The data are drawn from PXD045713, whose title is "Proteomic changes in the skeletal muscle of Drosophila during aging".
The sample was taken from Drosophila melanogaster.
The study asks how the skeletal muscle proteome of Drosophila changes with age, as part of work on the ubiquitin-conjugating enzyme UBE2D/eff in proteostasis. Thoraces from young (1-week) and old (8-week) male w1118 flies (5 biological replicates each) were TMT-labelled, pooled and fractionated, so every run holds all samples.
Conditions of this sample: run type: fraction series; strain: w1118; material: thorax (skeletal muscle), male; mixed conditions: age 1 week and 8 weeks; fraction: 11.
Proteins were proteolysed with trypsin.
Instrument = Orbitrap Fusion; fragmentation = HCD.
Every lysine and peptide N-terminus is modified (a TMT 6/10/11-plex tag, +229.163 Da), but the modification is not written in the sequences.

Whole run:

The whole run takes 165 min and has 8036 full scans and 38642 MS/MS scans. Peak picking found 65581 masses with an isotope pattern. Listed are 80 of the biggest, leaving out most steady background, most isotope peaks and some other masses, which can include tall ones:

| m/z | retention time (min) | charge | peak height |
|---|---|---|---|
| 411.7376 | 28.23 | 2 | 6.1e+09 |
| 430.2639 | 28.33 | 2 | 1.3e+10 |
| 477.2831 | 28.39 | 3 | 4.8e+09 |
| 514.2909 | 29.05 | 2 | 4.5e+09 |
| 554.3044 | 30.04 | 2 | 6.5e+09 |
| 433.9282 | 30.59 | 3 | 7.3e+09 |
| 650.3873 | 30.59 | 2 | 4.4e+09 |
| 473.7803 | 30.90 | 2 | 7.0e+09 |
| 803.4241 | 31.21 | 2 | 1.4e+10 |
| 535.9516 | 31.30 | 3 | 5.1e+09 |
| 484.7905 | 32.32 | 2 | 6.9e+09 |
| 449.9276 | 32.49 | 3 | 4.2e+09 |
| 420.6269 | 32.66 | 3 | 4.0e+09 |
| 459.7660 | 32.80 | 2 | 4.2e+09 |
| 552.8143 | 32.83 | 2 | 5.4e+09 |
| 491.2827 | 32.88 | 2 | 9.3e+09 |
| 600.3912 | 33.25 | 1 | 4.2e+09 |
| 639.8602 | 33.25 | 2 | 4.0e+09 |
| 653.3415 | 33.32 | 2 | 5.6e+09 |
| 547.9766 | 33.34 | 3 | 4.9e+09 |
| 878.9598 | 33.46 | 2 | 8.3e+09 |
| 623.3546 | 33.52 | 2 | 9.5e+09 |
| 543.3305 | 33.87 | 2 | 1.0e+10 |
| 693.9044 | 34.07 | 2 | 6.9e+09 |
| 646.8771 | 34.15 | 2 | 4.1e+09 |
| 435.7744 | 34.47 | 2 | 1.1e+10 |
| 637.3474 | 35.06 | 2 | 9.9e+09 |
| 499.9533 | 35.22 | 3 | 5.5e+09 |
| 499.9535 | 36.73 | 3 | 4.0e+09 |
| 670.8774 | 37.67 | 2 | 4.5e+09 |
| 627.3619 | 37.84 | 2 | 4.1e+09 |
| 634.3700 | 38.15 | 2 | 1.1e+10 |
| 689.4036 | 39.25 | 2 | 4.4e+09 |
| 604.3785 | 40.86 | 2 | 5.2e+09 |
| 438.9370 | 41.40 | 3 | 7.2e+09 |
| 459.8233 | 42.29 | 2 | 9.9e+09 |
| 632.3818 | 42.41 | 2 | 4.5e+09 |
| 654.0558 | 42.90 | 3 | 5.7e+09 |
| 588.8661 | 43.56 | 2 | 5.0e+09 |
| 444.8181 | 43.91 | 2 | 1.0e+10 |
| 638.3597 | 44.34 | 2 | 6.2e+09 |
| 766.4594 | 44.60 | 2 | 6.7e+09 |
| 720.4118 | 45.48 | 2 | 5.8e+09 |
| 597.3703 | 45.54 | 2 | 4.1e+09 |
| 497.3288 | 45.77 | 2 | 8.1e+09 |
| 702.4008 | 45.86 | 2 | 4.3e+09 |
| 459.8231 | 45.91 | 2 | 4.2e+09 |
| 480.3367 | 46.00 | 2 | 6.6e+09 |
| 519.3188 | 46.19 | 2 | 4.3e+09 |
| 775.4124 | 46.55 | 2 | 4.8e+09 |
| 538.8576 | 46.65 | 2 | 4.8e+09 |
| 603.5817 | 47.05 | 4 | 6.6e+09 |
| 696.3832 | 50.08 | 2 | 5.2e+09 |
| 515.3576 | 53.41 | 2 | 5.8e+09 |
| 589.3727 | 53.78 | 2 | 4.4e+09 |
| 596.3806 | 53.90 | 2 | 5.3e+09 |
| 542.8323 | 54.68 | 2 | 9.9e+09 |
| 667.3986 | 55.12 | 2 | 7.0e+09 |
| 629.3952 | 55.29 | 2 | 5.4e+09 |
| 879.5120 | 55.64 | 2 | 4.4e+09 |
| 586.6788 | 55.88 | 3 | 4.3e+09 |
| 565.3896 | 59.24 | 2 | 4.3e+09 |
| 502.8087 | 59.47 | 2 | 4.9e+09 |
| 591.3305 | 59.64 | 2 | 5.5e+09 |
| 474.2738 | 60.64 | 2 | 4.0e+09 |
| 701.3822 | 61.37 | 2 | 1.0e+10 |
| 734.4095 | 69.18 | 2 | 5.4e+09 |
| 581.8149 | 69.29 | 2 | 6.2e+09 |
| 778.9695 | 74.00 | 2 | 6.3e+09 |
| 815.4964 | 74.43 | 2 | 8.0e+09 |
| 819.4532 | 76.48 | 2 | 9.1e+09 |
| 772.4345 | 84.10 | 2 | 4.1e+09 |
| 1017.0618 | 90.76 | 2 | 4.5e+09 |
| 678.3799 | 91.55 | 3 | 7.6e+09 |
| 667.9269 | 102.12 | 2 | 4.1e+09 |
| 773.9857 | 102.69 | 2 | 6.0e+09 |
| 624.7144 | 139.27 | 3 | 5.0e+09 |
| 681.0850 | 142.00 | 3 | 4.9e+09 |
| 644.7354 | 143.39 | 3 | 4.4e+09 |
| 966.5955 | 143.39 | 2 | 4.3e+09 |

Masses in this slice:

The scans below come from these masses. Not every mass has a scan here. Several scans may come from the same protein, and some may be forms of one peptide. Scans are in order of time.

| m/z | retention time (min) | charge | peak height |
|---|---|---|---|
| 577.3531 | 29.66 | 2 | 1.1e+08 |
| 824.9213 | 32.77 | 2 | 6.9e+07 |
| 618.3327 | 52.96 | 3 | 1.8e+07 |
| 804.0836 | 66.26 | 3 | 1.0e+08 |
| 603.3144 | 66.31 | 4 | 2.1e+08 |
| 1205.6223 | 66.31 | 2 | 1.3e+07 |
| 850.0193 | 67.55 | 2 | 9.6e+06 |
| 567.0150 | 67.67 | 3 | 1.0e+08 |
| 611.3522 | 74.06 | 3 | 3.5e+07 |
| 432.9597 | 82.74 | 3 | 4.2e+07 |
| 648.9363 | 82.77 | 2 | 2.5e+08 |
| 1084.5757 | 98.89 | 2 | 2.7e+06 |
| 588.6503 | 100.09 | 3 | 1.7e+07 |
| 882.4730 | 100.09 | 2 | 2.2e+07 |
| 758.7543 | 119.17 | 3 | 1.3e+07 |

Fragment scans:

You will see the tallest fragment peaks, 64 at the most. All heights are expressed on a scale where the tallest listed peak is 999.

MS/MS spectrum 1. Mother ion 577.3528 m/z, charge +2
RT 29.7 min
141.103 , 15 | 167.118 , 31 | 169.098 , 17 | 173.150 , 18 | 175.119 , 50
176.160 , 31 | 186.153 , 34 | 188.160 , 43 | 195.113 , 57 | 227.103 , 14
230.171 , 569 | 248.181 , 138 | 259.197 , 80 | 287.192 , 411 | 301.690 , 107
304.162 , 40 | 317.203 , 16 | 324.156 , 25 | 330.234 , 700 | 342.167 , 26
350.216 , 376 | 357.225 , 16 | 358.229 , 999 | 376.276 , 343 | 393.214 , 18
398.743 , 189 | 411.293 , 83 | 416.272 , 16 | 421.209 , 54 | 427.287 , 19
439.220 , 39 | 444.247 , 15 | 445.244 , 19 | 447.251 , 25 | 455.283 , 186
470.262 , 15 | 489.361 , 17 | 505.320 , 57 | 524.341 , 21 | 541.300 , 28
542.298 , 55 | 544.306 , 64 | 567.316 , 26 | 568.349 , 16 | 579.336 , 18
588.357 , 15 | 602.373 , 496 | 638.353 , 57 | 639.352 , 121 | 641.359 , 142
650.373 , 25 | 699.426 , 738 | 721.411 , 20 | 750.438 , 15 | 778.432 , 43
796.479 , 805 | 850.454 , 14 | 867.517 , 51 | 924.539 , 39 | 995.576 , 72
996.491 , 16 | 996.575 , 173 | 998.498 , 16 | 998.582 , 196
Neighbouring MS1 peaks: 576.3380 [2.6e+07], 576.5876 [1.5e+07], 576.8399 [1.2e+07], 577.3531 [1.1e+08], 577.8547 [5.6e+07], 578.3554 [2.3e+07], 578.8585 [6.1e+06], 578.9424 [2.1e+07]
Suggested sequence: GAPPPEK
Confidence: very high, 99%
Ion assignments:
ion	m/z
y1	376.276
y2	505.320
y3	602.373
y4	699.426
y4++	350.216
y5	796.479
y5++	398.743
y6	867.517
b1	287.192
b2	358.229
b3	455.283
b6	778.432
a1	259.197
a2	330.234
a3	427.287
a6	750.438
prec-H2O++	568.349
int AP-CO	141.103
int PP-CO	167.118
int AP	169.098
int PP	195.113
int PE	227.103
int PPE	324.156
int PPPE	421.209
tag ion	230.171

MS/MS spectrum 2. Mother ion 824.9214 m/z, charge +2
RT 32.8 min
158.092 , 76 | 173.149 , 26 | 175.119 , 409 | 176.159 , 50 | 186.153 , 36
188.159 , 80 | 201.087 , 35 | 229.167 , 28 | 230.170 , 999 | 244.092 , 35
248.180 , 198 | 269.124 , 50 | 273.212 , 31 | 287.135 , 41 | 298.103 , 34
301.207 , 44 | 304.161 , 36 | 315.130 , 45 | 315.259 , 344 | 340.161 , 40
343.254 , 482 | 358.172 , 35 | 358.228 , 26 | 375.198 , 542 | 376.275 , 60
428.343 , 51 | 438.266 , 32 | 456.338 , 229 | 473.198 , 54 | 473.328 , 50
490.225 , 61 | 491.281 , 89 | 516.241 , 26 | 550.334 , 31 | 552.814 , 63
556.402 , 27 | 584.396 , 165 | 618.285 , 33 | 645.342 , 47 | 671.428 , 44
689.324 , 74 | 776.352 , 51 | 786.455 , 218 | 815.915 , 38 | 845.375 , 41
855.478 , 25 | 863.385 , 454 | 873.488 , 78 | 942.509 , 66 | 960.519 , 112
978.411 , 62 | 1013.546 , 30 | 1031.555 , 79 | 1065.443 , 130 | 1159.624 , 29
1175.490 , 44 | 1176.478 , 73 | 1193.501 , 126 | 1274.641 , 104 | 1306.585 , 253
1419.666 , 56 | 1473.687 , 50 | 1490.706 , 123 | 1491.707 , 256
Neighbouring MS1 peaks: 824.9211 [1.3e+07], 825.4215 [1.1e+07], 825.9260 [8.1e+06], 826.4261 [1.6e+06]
Suggested sequence: IIQSDSSAQDAER
Confidence: very high, 99%
Ion assignments:
ion	m/z
y1	175.119
y2	304.161
y3	375.198
y4	490.225
y5	618.285
y6	689.324
y7	776.352
y8	863.385
y9	978.411
y10	1065.443
y11	1193.501
y12	1306.585
b1	343.254
b2	456.338
b3	584.396
b4	671.428
b5	786.455
b6	873.488
b7	960.519
b8	1031.555
b9	1159.624
b10	1274.641
y1-NH3	158.092
y2-NH3	287.135
y3-NH3	358.172
y4-NH3	473.198
y8-H2O	845.375
y11-H2O	1175.490
y11-NH3	1176.478
b6-H2O	855.478
b7-H2O	942.509
b8-H2O	1013.546
a1	315.259
a2	428.343
a3	556.402
prec-H2O++	815.915
int AE	201.087
int QD	244.092
int AQD	315.130
tag ion	230.170

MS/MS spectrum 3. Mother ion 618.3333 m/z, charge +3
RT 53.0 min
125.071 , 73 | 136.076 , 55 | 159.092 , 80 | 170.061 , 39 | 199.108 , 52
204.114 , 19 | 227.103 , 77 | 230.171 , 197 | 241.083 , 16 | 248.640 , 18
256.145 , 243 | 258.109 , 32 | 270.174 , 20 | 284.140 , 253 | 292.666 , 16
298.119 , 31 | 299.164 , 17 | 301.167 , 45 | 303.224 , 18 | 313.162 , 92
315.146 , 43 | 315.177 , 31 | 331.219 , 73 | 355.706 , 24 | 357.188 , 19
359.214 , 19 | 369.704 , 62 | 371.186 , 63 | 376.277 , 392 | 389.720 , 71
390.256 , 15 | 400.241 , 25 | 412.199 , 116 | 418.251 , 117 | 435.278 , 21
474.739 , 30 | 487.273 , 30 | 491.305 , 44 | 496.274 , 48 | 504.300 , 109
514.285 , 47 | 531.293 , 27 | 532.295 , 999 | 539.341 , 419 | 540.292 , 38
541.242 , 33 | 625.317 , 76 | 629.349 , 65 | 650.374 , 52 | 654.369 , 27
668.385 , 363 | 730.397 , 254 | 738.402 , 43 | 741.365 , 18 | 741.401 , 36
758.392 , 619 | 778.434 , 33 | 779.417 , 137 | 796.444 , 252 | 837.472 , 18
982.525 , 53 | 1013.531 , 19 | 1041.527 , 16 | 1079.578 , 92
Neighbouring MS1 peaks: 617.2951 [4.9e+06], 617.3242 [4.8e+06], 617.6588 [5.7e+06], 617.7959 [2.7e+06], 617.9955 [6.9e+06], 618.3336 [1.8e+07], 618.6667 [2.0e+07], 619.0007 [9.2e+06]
Suggested sequence: EHELVQFSYDK
Confidence: very high, 99%
Ion assignments:
ion	m/z
y1	376.277
y2	491.305
y3	654.369
y4	741.401
b1	359.214
b2	496.274
b2++	248.640
b3	625.317
b3++	313.162
b4	738.402
b4++	369.704
b5	837.472
a1	331.219
imm Y	136.076
tag ion	230.171

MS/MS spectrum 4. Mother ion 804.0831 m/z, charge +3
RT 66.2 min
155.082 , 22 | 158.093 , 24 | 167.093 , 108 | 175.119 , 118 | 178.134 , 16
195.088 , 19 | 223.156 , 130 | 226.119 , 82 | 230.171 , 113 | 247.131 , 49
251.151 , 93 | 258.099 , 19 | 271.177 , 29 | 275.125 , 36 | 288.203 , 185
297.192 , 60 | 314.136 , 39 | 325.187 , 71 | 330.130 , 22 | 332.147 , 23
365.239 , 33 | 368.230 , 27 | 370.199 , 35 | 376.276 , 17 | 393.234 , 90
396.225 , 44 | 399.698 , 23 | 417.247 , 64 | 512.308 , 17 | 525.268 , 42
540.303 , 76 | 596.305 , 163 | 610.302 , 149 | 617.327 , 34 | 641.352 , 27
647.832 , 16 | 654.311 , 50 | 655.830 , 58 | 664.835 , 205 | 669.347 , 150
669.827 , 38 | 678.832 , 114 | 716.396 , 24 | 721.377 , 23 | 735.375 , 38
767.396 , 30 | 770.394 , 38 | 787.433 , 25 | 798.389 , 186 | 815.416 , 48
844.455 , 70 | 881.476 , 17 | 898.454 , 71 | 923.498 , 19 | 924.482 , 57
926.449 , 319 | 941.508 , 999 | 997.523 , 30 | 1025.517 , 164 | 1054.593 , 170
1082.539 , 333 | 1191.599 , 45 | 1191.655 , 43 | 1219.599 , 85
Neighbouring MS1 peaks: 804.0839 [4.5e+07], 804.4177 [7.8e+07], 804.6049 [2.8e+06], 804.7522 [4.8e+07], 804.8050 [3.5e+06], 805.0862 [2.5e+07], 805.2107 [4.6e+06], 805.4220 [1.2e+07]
Suggested sequence: YFEEQVGHHLPGAVAEELR
Confidence: very high, 99%
Ion assignments:
ion	m/z
y1	175.119
y2	288.203
y3	417.247
y5	617.327
y6	716.396
y7	787.433
y8	844.455
y9	941.508
y10	1054.593
y11	1191.655
b1	393.234
b2	540.303
b3	669.347
b4	798.389
b5	926.449
b6	1025.517
b7	1082.539
b8	1219.599
b8++	610.302
b9++	678.832
b10++	735.375
y1-NH3	158.093
y2-NH3	271.177
y9-H2O	923.498
y9-NH3	924.482
b9-H2O++	669.827
a1	365.239
a2	512.308
a3	641.352
a4	770.394
a5	898.454
a6	997.523
a8	1191.599
int PG	155.082
int GH-CO	167.093
int GH	195.088
int HL-CO	223.156
int PGA	226.119
int HH-CO	247.131
int HL	251.151
int HH	275.125
int PGAV	325.187
int AEE	330.130
int GHH	332.147
int PGAVA	396.225
int PGAVAE	525.268
tag ion	230.171

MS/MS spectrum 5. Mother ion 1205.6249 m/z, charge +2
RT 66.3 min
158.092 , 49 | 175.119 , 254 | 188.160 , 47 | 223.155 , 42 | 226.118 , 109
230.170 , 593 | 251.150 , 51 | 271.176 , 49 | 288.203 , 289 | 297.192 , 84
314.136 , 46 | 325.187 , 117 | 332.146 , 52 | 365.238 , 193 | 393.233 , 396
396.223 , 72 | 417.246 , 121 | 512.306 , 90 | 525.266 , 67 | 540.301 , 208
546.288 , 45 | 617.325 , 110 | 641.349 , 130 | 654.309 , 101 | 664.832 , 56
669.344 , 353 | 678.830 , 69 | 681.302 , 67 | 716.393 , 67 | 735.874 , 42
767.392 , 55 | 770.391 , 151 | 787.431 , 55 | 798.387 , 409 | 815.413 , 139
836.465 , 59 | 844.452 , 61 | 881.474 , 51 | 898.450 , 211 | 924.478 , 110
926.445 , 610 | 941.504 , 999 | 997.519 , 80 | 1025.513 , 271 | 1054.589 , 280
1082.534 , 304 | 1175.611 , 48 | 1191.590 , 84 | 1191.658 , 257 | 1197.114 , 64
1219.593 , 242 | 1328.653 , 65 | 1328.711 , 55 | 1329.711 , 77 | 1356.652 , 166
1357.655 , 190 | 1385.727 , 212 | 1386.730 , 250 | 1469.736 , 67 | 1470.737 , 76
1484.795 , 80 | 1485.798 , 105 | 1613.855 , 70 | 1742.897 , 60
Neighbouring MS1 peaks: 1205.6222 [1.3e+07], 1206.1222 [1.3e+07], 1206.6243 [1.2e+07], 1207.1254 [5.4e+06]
The same neutral mass as scan 4, in a different charge state and at about the same time. The peaks in common include scan 4's y2, y3, y5, y6, y7, y8, y9 and y10.
Suggested sequence: YFEEQVGHHLPGAVAEELR
Confidence: very high, 99%
Ion assignments:
ion	m/z
y1	175.119
y2	288.203
y3	417.246
y4	546.288
y5	617.325
y6	716.393
y7	787.431
y8	844.452
y9	941.504
y10	1054.589
y12	1328.711
y13	1385.727
y14	1484.795
b1	393.233
b2	540.301
b3	669.344
b4	798.387
b5	926.445
b6	1025.513
b7	1082.534
b8	1219.593
b9	1356.652
b9++	678.830
b10	1469.736
y1-NH3	158.092
y2-NH3	271.176
y9-NH3	924.478
a1	365.238
a2	512.306
a3	641.349
a4	770.391
a5	898.450
a6	997.519
a9	1328.653
prec-NH3++	1197.114
int HL-CO	223.155
int PGA	226.118
int HL	251.150
int PGAV	325.187
int GHH	332.146
int PGAVA	396.223
int PGAVAE	525.266
tag ion	230.170
y12 iso1	1329.711
b9 iso1	1357.655
y13 iso1	1386.730
b10 iso1	1470.737
y14 iso1	1485.798

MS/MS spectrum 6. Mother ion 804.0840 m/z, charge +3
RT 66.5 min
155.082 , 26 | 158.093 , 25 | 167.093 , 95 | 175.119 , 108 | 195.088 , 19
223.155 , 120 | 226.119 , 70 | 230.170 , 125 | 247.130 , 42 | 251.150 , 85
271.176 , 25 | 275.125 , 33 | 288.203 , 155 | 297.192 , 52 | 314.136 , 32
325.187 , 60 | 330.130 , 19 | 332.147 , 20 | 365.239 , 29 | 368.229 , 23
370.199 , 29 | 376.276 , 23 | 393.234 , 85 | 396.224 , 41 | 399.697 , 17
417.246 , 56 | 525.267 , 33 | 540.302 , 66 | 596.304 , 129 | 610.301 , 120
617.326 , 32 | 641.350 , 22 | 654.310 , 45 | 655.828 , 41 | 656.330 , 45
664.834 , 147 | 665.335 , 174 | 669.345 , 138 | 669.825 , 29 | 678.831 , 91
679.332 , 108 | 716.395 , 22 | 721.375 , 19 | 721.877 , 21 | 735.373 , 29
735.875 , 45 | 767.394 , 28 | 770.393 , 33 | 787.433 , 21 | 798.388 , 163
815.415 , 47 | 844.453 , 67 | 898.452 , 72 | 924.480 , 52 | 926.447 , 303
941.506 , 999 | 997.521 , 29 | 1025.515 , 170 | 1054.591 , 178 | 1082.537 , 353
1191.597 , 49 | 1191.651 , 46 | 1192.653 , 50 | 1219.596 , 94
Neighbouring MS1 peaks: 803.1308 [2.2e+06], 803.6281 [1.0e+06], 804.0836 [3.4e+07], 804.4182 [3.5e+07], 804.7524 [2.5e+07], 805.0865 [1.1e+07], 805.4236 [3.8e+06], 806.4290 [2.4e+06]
Same precursor as scan 4 and at about the same time. The peaks in common include that scan's y3, y5, y6, y7, y8, y9, y10 and y11.
Suggested sequence: YFEEQVGHHLPGAVAEELR
Confidence: very high, 99%
Ion assignments:
ion	m/z
y1	175.119
y2	288.203
y3	417.246
y5	617.326
y6	716.395
y7	787.433
y8	844.453
y9	941.506
y10	1054.591
y11	1191.651
b1	393.234
b2	540.302
b3	669.345
b4	798.388
b5	926.447
b6	1025.515
b7	1082.537
b8	1219.596
b8++	610.301
b9++	678.831
b10++	735.373
y1-NH3	158.093
y2-NH3	271.176
y9-NH3	924.480
b9-H2O++	669.825
a1	365.239
a3	641.350
a4	770.393
a5	898.452
a6	997.521
a8	1191.597
int PG	155.082
int GH-CO	167.093
int GH	195.088
int HL-CO	223.155
int PGA	226.119
int HH-CO	247.130
int HL	251.150
int HH	275.125
int PGAV	325.187
int AEE	330.130
int GHH	332.147
int PGAVA	396.224
int PGAVAE	525.267
tag ion	230.170
b9++ iso1	679.332
b10++ iso1	735.875
y11 iso1	1192.653

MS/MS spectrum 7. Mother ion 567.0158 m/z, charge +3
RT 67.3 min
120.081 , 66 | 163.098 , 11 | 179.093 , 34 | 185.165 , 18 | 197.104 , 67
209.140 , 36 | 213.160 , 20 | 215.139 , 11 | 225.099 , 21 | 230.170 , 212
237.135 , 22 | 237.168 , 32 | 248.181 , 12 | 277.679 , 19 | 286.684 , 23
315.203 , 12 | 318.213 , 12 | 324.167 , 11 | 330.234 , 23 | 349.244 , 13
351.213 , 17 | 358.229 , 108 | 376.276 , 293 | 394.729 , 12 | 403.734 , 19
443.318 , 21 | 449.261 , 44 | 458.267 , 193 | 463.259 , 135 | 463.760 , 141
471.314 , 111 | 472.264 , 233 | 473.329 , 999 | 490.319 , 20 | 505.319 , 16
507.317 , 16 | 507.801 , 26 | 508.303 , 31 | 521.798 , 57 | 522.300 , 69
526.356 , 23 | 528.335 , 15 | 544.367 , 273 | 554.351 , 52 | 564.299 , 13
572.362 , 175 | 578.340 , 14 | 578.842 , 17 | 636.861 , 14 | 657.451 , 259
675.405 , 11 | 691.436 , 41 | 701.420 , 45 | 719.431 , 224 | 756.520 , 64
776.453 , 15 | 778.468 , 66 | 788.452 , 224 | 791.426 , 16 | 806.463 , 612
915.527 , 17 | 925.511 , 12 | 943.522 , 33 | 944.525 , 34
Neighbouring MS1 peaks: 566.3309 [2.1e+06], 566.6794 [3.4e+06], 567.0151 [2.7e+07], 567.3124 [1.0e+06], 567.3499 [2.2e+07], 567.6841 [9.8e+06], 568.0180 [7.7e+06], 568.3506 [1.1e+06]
Suggested sequence: QITFSHVLAPK
Confidence: very high, 99%
Ion assignments:
ion	m/z
y1	376.276
y2	473.329
y2++	237.168
y3	544.367
y4	657.451
y5	756.520
b1	358.229
b2	471.314
b3	572.362
b4	719.431
b5	806.463
b6	943.522
b6++	472.264
b7++	521.798
b8++	578.340
y3-H2O	526.356
b3-H2O	554.351
b4-H2O	701.420
b5-H2O	788.452
b6-H2O	925.511
b6-H2O++	463.259
a1	330.234
a2	443.318
a4	691.436
a5	778.468
a6	915.527
int VL-CO	185.165
int SH-CO	197.104
int HV-CO	209.140
int VL	213.160
int IT	215.139
int SH	225.099
int HV	237.135
int SHV	324.167
imm F	120.081
tag ion	230.170
b6-H2O++ iso1	463.760
b7++ iso1	522.300
b8++ iso1	578.842
b6 iso1	944.525

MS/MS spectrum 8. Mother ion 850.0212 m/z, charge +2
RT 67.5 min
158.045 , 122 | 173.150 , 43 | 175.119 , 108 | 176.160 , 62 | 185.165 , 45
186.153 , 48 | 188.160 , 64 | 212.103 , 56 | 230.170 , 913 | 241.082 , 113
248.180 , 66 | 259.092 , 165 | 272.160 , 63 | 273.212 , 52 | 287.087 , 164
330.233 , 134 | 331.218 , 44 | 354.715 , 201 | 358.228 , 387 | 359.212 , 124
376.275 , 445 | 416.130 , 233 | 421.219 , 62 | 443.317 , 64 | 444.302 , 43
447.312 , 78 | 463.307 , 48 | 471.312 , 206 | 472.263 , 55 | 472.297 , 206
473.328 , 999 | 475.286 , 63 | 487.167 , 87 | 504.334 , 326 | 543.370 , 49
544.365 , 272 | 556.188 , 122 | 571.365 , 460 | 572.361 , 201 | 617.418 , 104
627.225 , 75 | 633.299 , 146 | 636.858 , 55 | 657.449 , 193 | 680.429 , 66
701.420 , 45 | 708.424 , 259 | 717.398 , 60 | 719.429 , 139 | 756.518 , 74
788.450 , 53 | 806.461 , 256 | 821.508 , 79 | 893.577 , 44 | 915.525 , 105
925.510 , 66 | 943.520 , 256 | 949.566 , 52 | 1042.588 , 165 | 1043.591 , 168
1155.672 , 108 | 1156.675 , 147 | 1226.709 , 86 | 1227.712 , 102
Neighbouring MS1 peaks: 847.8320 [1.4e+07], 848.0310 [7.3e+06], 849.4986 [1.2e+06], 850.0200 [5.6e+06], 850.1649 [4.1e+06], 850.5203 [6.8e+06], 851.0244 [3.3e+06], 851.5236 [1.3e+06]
The same neutral mass as scan 7, in a different charge state and at about the same time. Shared peaks include that scan's b5, b6, b6++, y1, y2, y3, y4 and y5.
Suggested sequence: QITFSHVLAPK
Confidence: very high, 99%
Ion assignments:
ion	m/z
y1	376.275
y2	473.328
y3	544.365
y4	657.449
y5	756.518
y6	893.577
b1	358.228
b2	471.312
b3	572.361
b4	719.429
b5	806.461
b6	943.520
b6++	472.263
b7	1042.588
b8	1155.672
b9	1226.709
b4-H2O	701.420
b5-H2O	788.450
b6-H2O	925.510
a1	330.233
a2	443.317
a6	915.525
tag ion	230.170
b7 iso1	1043.591
b8 iso1	1156.675
b9 iso1	1227.712

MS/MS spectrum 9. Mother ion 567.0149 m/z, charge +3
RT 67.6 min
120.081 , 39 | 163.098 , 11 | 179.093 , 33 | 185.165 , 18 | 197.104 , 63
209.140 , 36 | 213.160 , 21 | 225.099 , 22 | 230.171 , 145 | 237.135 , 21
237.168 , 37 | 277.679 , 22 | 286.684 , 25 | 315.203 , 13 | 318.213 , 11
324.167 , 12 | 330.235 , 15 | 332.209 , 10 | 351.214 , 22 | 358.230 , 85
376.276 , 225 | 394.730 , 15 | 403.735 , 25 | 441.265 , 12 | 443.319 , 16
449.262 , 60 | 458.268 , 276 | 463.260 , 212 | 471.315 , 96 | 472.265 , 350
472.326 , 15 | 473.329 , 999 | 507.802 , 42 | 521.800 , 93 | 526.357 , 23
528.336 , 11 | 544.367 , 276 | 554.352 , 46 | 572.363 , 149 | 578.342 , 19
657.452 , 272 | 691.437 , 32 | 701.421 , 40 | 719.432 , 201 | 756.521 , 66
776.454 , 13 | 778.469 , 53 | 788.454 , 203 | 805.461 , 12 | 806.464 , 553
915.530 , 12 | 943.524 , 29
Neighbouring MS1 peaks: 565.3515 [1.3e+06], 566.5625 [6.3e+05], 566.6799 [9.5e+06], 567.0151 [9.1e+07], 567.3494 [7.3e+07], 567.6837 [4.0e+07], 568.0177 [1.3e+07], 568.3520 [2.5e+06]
The same precursor as scan 7 and at about the same time. The peaks in common include that scan's b7++, b8++, y1, y2, y2++, y3, y4 and y5.
Suggested sequence: QITFSHVLAPK
Confidence: very high, 99%
Ion assignments:
ion	m/z
y1	376.276
y2	473.329
y2++	237.168
y3	544.367
y4	657.452
y5	756.521
b1	358.230
b2	471.315
b3	572.363
b4	719.432
b5	806.464
b6	943.524
b6++	472.265
b7++	521.800
b8++	578.342
y3-H2O	526.357
b3-H2O	554.352
b4-H2O	701.421
b5-H2O	788.454
b6-H2O++	463.260
a1	330.235
a2	443.319
a4	691.437
a5	778.469
a6	915.530
int VL-CO	185.165
int SH-CO	197.104
int HV-CO	209.140
int VL	213.160
int SH	225.099
int HV	237.135
int SHV	324.167
imm F	120.081
tag ion	230.171

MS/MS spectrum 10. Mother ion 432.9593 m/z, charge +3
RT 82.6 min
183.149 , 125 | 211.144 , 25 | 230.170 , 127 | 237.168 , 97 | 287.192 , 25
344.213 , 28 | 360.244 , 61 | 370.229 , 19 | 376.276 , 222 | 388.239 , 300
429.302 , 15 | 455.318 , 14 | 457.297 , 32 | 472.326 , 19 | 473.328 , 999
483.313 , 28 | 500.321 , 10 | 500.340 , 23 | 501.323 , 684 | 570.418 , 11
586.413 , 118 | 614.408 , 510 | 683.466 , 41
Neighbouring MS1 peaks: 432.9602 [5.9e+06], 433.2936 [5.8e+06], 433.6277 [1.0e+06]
Suggested sequence: GTIIPLPK
Confidence: very high, 99%
Ion assignments:
ion	m/z
y1	376.276
y2	473.328
y2++	237.168
y3	586.413
y4	683.466
y6++	455.318
b1	287.192
b2	388.239
b3	501.323
b4	614.408
b2-H2O	370.229
b3-H2O	483.313
a2	360.244
int IP-CO	183.149
int IP	211.144
tag ion	230.170

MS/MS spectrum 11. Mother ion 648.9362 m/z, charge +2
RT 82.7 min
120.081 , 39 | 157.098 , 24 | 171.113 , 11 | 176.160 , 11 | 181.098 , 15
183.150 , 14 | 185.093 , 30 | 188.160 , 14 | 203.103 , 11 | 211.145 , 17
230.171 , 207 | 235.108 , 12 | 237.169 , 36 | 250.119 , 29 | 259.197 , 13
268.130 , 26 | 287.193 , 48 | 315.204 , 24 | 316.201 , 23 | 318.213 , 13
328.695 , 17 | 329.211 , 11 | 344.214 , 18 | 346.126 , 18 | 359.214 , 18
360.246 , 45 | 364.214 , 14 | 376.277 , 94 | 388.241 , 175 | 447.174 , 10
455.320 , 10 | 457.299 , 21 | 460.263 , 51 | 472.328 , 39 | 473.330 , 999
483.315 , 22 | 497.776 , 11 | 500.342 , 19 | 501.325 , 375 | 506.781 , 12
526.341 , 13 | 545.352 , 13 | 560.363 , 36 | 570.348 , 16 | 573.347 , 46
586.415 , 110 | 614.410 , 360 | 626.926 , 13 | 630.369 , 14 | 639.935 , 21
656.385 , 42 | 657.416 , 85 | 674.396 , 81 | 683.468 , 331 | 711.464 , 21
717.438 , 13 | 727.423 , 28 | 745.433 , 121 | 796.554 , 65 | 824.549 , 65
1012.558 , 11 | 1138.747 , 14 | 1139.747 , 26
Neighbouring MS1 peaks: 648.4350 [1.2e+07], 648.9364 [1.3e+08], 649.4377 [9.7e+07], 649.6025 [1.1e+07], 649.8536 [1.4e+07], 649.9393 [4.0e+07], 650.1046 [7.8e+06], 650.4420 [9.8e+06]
Same neutral mass as scan 10, in a different charge state and at about the same time. Shared peaks include that scan's b2, b3, b4, y1, y2, y3, y4 and y6++.
Suggested sequence: GTIIPLPK
Confidence: very high, 99%
Ion assignments:
ion	m/z
y1	376.277
y2	473.330
y3	586.415
y4	683.468
y5	796.554
y6++	455.320
b1	287.193
b2	388.241
b3	501.325
b4	614.410
b5	711.464
b6	824.549
b3-H2O	483.315
a1	259.197
a2	360.246
prec-H2O++	639.935
int IP-CO	183.150
int IP	211.145
tag ion	230.171

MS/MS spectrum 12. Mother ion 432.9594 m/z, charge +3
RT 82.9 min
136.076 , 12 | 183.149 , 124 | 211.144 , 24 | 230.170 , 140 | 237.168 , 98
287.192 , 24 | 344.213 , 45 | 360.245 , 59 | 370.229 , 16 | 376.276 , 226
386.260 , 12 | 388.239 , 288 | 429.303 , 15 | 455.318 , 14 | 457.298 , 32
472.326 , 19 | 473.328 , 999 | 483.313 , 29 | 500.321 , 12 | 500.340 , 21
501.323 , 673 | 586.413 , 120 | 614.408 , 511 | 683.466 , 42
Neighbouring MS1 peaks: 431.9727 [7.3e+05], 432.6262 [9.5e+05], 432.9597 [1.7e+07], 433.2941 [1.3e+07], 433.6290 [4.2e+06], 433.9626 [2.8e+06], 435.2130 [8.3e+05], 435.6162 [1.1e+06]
The same precursor as scan 10 and at about the same time. Shared peaks include that scan's b3, b4, y1, y2, y2++, y3, y4 and y6++.
Suggested sequence: GTIIPLPK
Confidence: very high, 99%
Ion assignments:
ion	m/z
y1	376.276
y2	473.328
y2++	237.168
y3	586.413
y4	683.466
y6++	455.318
b1	287.192
b2	388.239
b3	501.323
b4	614.408
b2-H2O	370.229
b3-H2O	483.313
a2	360.245
int IP-CO	183.149
int IP	211.144
tag ion	230.170

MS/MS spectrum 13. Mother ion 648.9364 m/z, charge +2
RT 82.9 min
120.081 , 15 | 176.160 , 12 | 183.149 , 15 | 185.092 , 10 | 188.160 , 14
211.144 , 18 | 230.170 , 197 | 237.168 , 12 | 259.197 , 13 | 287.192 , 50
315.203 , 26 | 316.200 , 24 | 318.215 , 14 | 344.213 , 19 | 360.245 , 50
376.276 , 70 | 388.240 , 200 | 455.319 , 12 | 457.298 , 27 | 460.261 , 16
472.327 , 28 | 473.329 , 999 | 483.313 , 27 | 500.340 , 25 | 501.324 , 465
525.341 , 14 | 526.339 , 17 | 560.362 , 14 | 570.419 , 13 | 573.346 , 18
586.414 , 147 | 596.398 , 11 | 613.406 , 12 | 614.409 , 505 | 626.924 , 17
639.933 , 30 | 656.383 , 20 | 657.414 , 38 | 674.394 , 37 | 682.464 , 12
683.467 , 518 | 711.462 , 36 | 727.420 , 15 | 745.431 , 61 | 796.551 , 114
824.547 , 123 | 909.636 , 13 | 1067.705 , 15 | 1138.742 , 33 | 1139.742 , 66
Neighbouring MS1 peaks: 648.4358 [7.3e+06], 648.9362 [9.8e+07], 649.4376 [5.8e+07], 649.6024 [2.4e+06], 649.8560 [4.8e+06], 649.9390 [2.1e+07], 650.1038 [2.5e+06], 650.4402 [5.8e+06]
Same precursor as scan 11 and at about the same time. Shared peaks include scan 11's b5, b6, y1, y2, y3, y4, y5 and y6++.
Suggested sequence: GTIIPLPK
Confidence: very high, 99%
Ion assignments:
ion	m/z
y1	376.276
y2	473.329
y3	586.414
y4	683.467
y5	796.551
y6	909.636
y6++	455.319
b1	287.192
b2	388.240
b3	501.324
b4	614.409
b5	711.462
b6	824.547
b3-H2O	483.313
b4-H2O	596.398
a1	259.197
a2	360.245
prec-H2O++	639.933
int IP-CO	183.149
int IP	211.144
tag ion	230.170

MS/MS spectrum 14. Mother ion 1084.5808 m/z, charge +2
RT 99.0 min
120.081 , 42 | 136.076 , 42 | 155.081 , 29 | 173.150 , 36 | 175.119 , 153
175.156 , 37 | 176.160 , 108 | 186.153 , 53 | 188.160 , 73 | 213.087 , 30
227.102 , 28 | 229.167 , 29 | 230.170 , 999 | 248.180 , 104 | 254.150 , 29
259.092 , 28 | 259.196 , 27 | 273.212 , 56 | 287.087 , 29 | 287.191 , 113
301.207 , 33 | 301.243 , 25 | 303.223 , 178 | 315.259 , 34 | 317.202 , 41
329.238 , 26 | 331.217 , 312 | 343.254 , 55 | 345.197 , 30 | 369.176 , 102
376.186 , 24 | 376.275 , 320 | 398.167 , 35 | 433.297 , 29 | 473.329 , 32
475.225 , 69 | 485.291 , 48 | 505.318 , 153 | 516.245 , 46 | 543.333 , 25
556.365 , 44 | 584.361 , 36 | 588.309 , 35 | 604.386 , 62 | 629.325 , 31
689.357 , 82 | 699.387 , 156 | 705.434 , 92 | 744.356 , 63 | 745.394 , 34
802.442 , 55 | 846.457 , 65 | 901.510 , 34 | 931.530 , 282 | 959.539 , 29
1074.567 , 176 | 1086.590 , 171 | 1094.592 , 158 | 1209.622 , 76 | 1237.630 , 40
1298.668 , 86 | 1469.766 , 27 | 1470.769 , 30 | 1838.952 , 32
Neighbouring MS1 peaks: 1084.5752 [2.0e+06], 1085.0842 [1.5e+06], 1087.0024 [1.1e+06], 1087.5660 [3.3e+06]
Suggested sequence: TPGVDFLDYPETVEK
Confidence: very high, 99%
Ion assignments:
ion	m/z
y1	376.275
y2	505.318
y3	604.386
y4	705.434
y6	931.530
y7	1094.592
y8	1209.622
y10	1469.766
b1	331.217
b3	485.291
b4	584.361
b5	699.387
b6	846.457
b7	959.539
b8	1074.567
b9	1237.630
a1	303.223
a4	556.365
int PG	155.081
int PE	227.102
int PGV	254.150
int PGVD	369.176
int DFL	376.186
int PGVDF	516.245
int PGVDFL	629.325
imm F	120.081
imm Y	136.076
tag ion	230.170
y10 iso1	1470.769

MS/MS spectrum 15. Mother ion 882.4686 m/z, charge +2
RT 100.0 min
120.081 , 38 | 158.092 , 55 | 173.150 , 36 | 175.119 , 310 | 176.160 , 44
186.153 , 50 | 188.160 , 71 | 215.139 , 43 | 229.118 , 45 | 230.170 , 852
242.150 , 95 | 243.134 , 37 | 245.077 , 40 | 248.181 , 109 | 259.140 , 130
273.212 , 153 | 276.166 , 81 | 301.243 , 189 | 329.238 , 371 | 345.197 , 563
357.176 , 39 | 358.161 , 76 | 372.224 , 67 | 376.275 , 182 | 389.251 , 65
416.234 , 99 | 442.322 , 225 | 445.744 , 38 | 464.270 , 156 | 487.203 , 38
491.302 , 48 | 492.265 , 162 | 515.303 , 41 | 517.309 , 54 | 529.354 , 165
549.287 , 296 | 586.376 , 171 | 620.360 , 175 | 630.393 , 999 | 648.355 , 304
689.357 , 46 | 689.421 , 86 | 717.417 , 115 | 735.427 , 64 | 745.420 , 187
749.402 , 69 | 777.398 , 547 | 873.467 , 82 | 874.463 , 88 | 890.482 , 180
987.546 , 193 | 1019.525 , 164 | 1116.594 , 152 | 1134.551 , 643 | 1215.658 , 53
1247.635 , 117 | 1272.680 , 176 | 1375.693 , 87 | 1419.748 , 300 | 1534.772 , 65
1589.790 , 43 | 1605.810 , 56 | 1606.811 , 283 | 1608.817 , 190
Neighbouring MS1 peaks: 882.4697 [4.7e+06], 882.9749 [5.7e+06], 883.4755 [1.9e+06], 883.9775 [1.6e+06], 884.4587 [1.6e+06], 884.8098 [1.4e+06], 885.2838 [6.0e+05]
Suggested sequence: DFGVELEDLQITR
Confidence: very high, 99%
Ion assignments:
ion	m/z
y1	175.119
y2	276.166
y3	389.251
y4	517.309
y5	630.393
y6	745.420
y7	874.463
y8	987.546
y9	1116.594
y10	1215.658
y11	1272.680
y12	1419.748
b1	345.197
b2	492.265
b3	549.287
b4	648.355
b5	777.398
b6	890.482
b7	1019.525
b8	1134.551
b9	1247.635
b10	1375.693
y1-NH3	158.092
y2-NH3	259.140
y3-NH3	372.224
a2	464.270
a4	620.360
a5	749.402
prec-H2O++	873.467
int IT	215.139
int VE	229.118
int LQ	242.150
int EL	243.134
int ED	245.077
int DLQ	357.176
int LED	358.161
int ELED	487.203
imm F	120.081
tag ion	230.170

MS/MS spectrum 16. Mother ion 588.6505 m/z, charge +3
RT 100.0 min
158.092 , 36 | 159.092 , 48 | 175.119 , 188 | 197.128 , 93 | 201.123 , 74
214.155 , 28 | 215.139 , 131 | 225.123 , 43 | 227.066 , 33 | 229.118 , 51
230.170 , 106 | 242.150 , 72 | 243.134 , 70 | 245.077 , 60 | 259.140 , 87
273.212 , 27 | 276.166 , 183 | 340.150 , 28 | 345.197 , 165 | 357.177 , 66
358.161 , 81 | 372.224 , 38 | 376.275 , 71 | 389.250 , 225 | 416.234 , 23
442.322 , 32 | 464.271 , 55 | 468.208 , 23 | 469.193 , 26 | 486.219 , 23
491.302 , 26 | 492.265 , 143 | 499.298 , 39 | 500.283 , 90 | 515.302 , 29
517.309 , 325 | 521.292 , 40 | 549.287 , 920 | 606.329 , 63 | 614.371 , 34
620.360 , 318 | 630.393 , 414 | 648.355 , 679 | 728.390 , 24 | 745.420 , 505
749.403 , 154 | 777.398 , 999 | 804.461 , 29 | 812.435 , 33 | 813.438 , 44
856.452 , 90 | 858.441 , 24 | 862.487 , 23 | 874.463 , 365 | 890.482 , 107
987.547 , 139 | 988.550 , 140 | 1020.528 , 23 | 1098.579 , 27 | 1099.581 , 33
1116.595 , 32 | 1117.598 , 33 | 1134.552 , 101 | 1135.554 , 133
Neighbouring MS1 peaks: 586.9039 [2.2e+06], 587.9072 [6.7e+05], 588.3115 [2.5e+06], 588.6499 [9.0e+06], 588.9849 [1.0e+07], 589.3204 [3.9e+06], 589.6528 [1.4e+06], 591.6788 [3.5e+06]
Same neutral mass as scan 15, at another charge and at about the same time. The peaks in common include that scan's y2, y3, y4, y5, y6, y7, y8 and y9.
Suggested sequence: DFGVELEDLQITR
Confidence: very high, 99%
Ion assignments:
ion	m/z
y1	175.119
y2	276.166
y3	389.250
y4	517.309
y5	630.393
y6	745.420
y7	874.463
y8	987.547
y9	1116.595
b1	345.197
b2	492.265
b3	549.287
b4	648.355
b5	777.398
b6	890.482
b8	1134.552
y1-NH3	158.092
y2-NH3	259.140
y3-NH3	372.224
y4-H2O	499.298
y4-NH3	500.283
y6-NH3	728.390
y7-H2O	856.452
y9-H2O	1098.579
a2	464.271
a3	521.292
a4	620.360
a5	749.403
a6	862.487
int IT-H2O	197.128
int VE-CO	201.123
int LQ-CO	214.155
int IT	215.139
int EL-H2O	225.123
int ED-H2O	227.066
int VE	229.118
int LQ	242.150
int EL	243.134
int ED	245.077
int LED-H2O	340.150
int DLQ	357.177
int LED	358.161
int EDLQ	486.219
tag ion	230.170
y8 iso1	988.550
y9-H2O iso1	1099.581
y9 iso1	1117.598
b8 iso1	1135.554

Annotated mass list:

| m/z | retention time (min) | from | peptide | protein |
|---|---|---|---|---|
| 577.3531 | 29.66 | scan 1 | GAPPPEK | Tudor-SN |
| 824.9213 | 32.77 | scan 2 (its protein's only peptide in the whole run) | IIQSDSSAQDAER | IP13005p (Q4V510) (rests on one peptide) |
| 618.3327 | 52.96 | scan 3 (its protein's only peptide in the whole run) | EHELVQFSYDK | Hcs (rests on one peptide) |
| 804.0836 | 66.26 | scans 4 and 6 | YFEEQVGHHLPGAVAEELR | Pepck2 |
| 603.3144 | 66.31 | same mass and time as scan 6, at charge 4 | YFEEQVGHHLPGAVAEELR | Pepck2 |
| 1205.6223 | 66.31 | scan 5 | YFEEQVGHHLPGAVAEELR | Pepck2 |
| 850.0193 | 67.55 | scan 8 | QITFSHVLAPK | Tudor-SN |
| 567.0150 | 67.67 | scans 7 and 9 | QITFSHVLAPK | Tudor-SN |
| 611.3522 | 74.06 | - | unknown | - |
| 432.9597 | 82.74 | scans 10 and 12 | GTIIPLPK | Pepck2 |
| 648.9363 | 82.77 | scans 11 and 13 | GTIIPLPK | Pepck2 |
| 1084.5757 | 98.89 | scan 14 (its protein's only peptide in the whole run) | TPGVDFLDYPETVEK | Uncharacterized protein, isoform D (M9PHT8) (rests on one peptide) |
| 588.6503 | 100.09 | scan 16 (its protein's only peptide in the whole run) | DFGVELEDLQITR | chp (rests on one peptide) |
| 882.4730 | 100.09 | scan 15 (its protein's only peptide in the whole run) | DFGVELEDLQITR | chp (rests on one peptide) |
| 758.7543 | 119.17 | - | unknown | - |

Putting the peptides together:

- Scans 1, 7, 8 and 9: 2 peptides of Staphylococcal nuclease domain-containing protein 1 (Tudor-SN, Q9W0S7). These scans cover residues 45-62 of its 926 residues.
- Scans 4, 5, 6, 10, 11, 12 and 13: 2 peptides of Phosphoenolpyruvate carboxykinase [GTP] (Pepck2, Q7JXB5). These scans cover residues 80-87 and 611-629 of its 638 residues.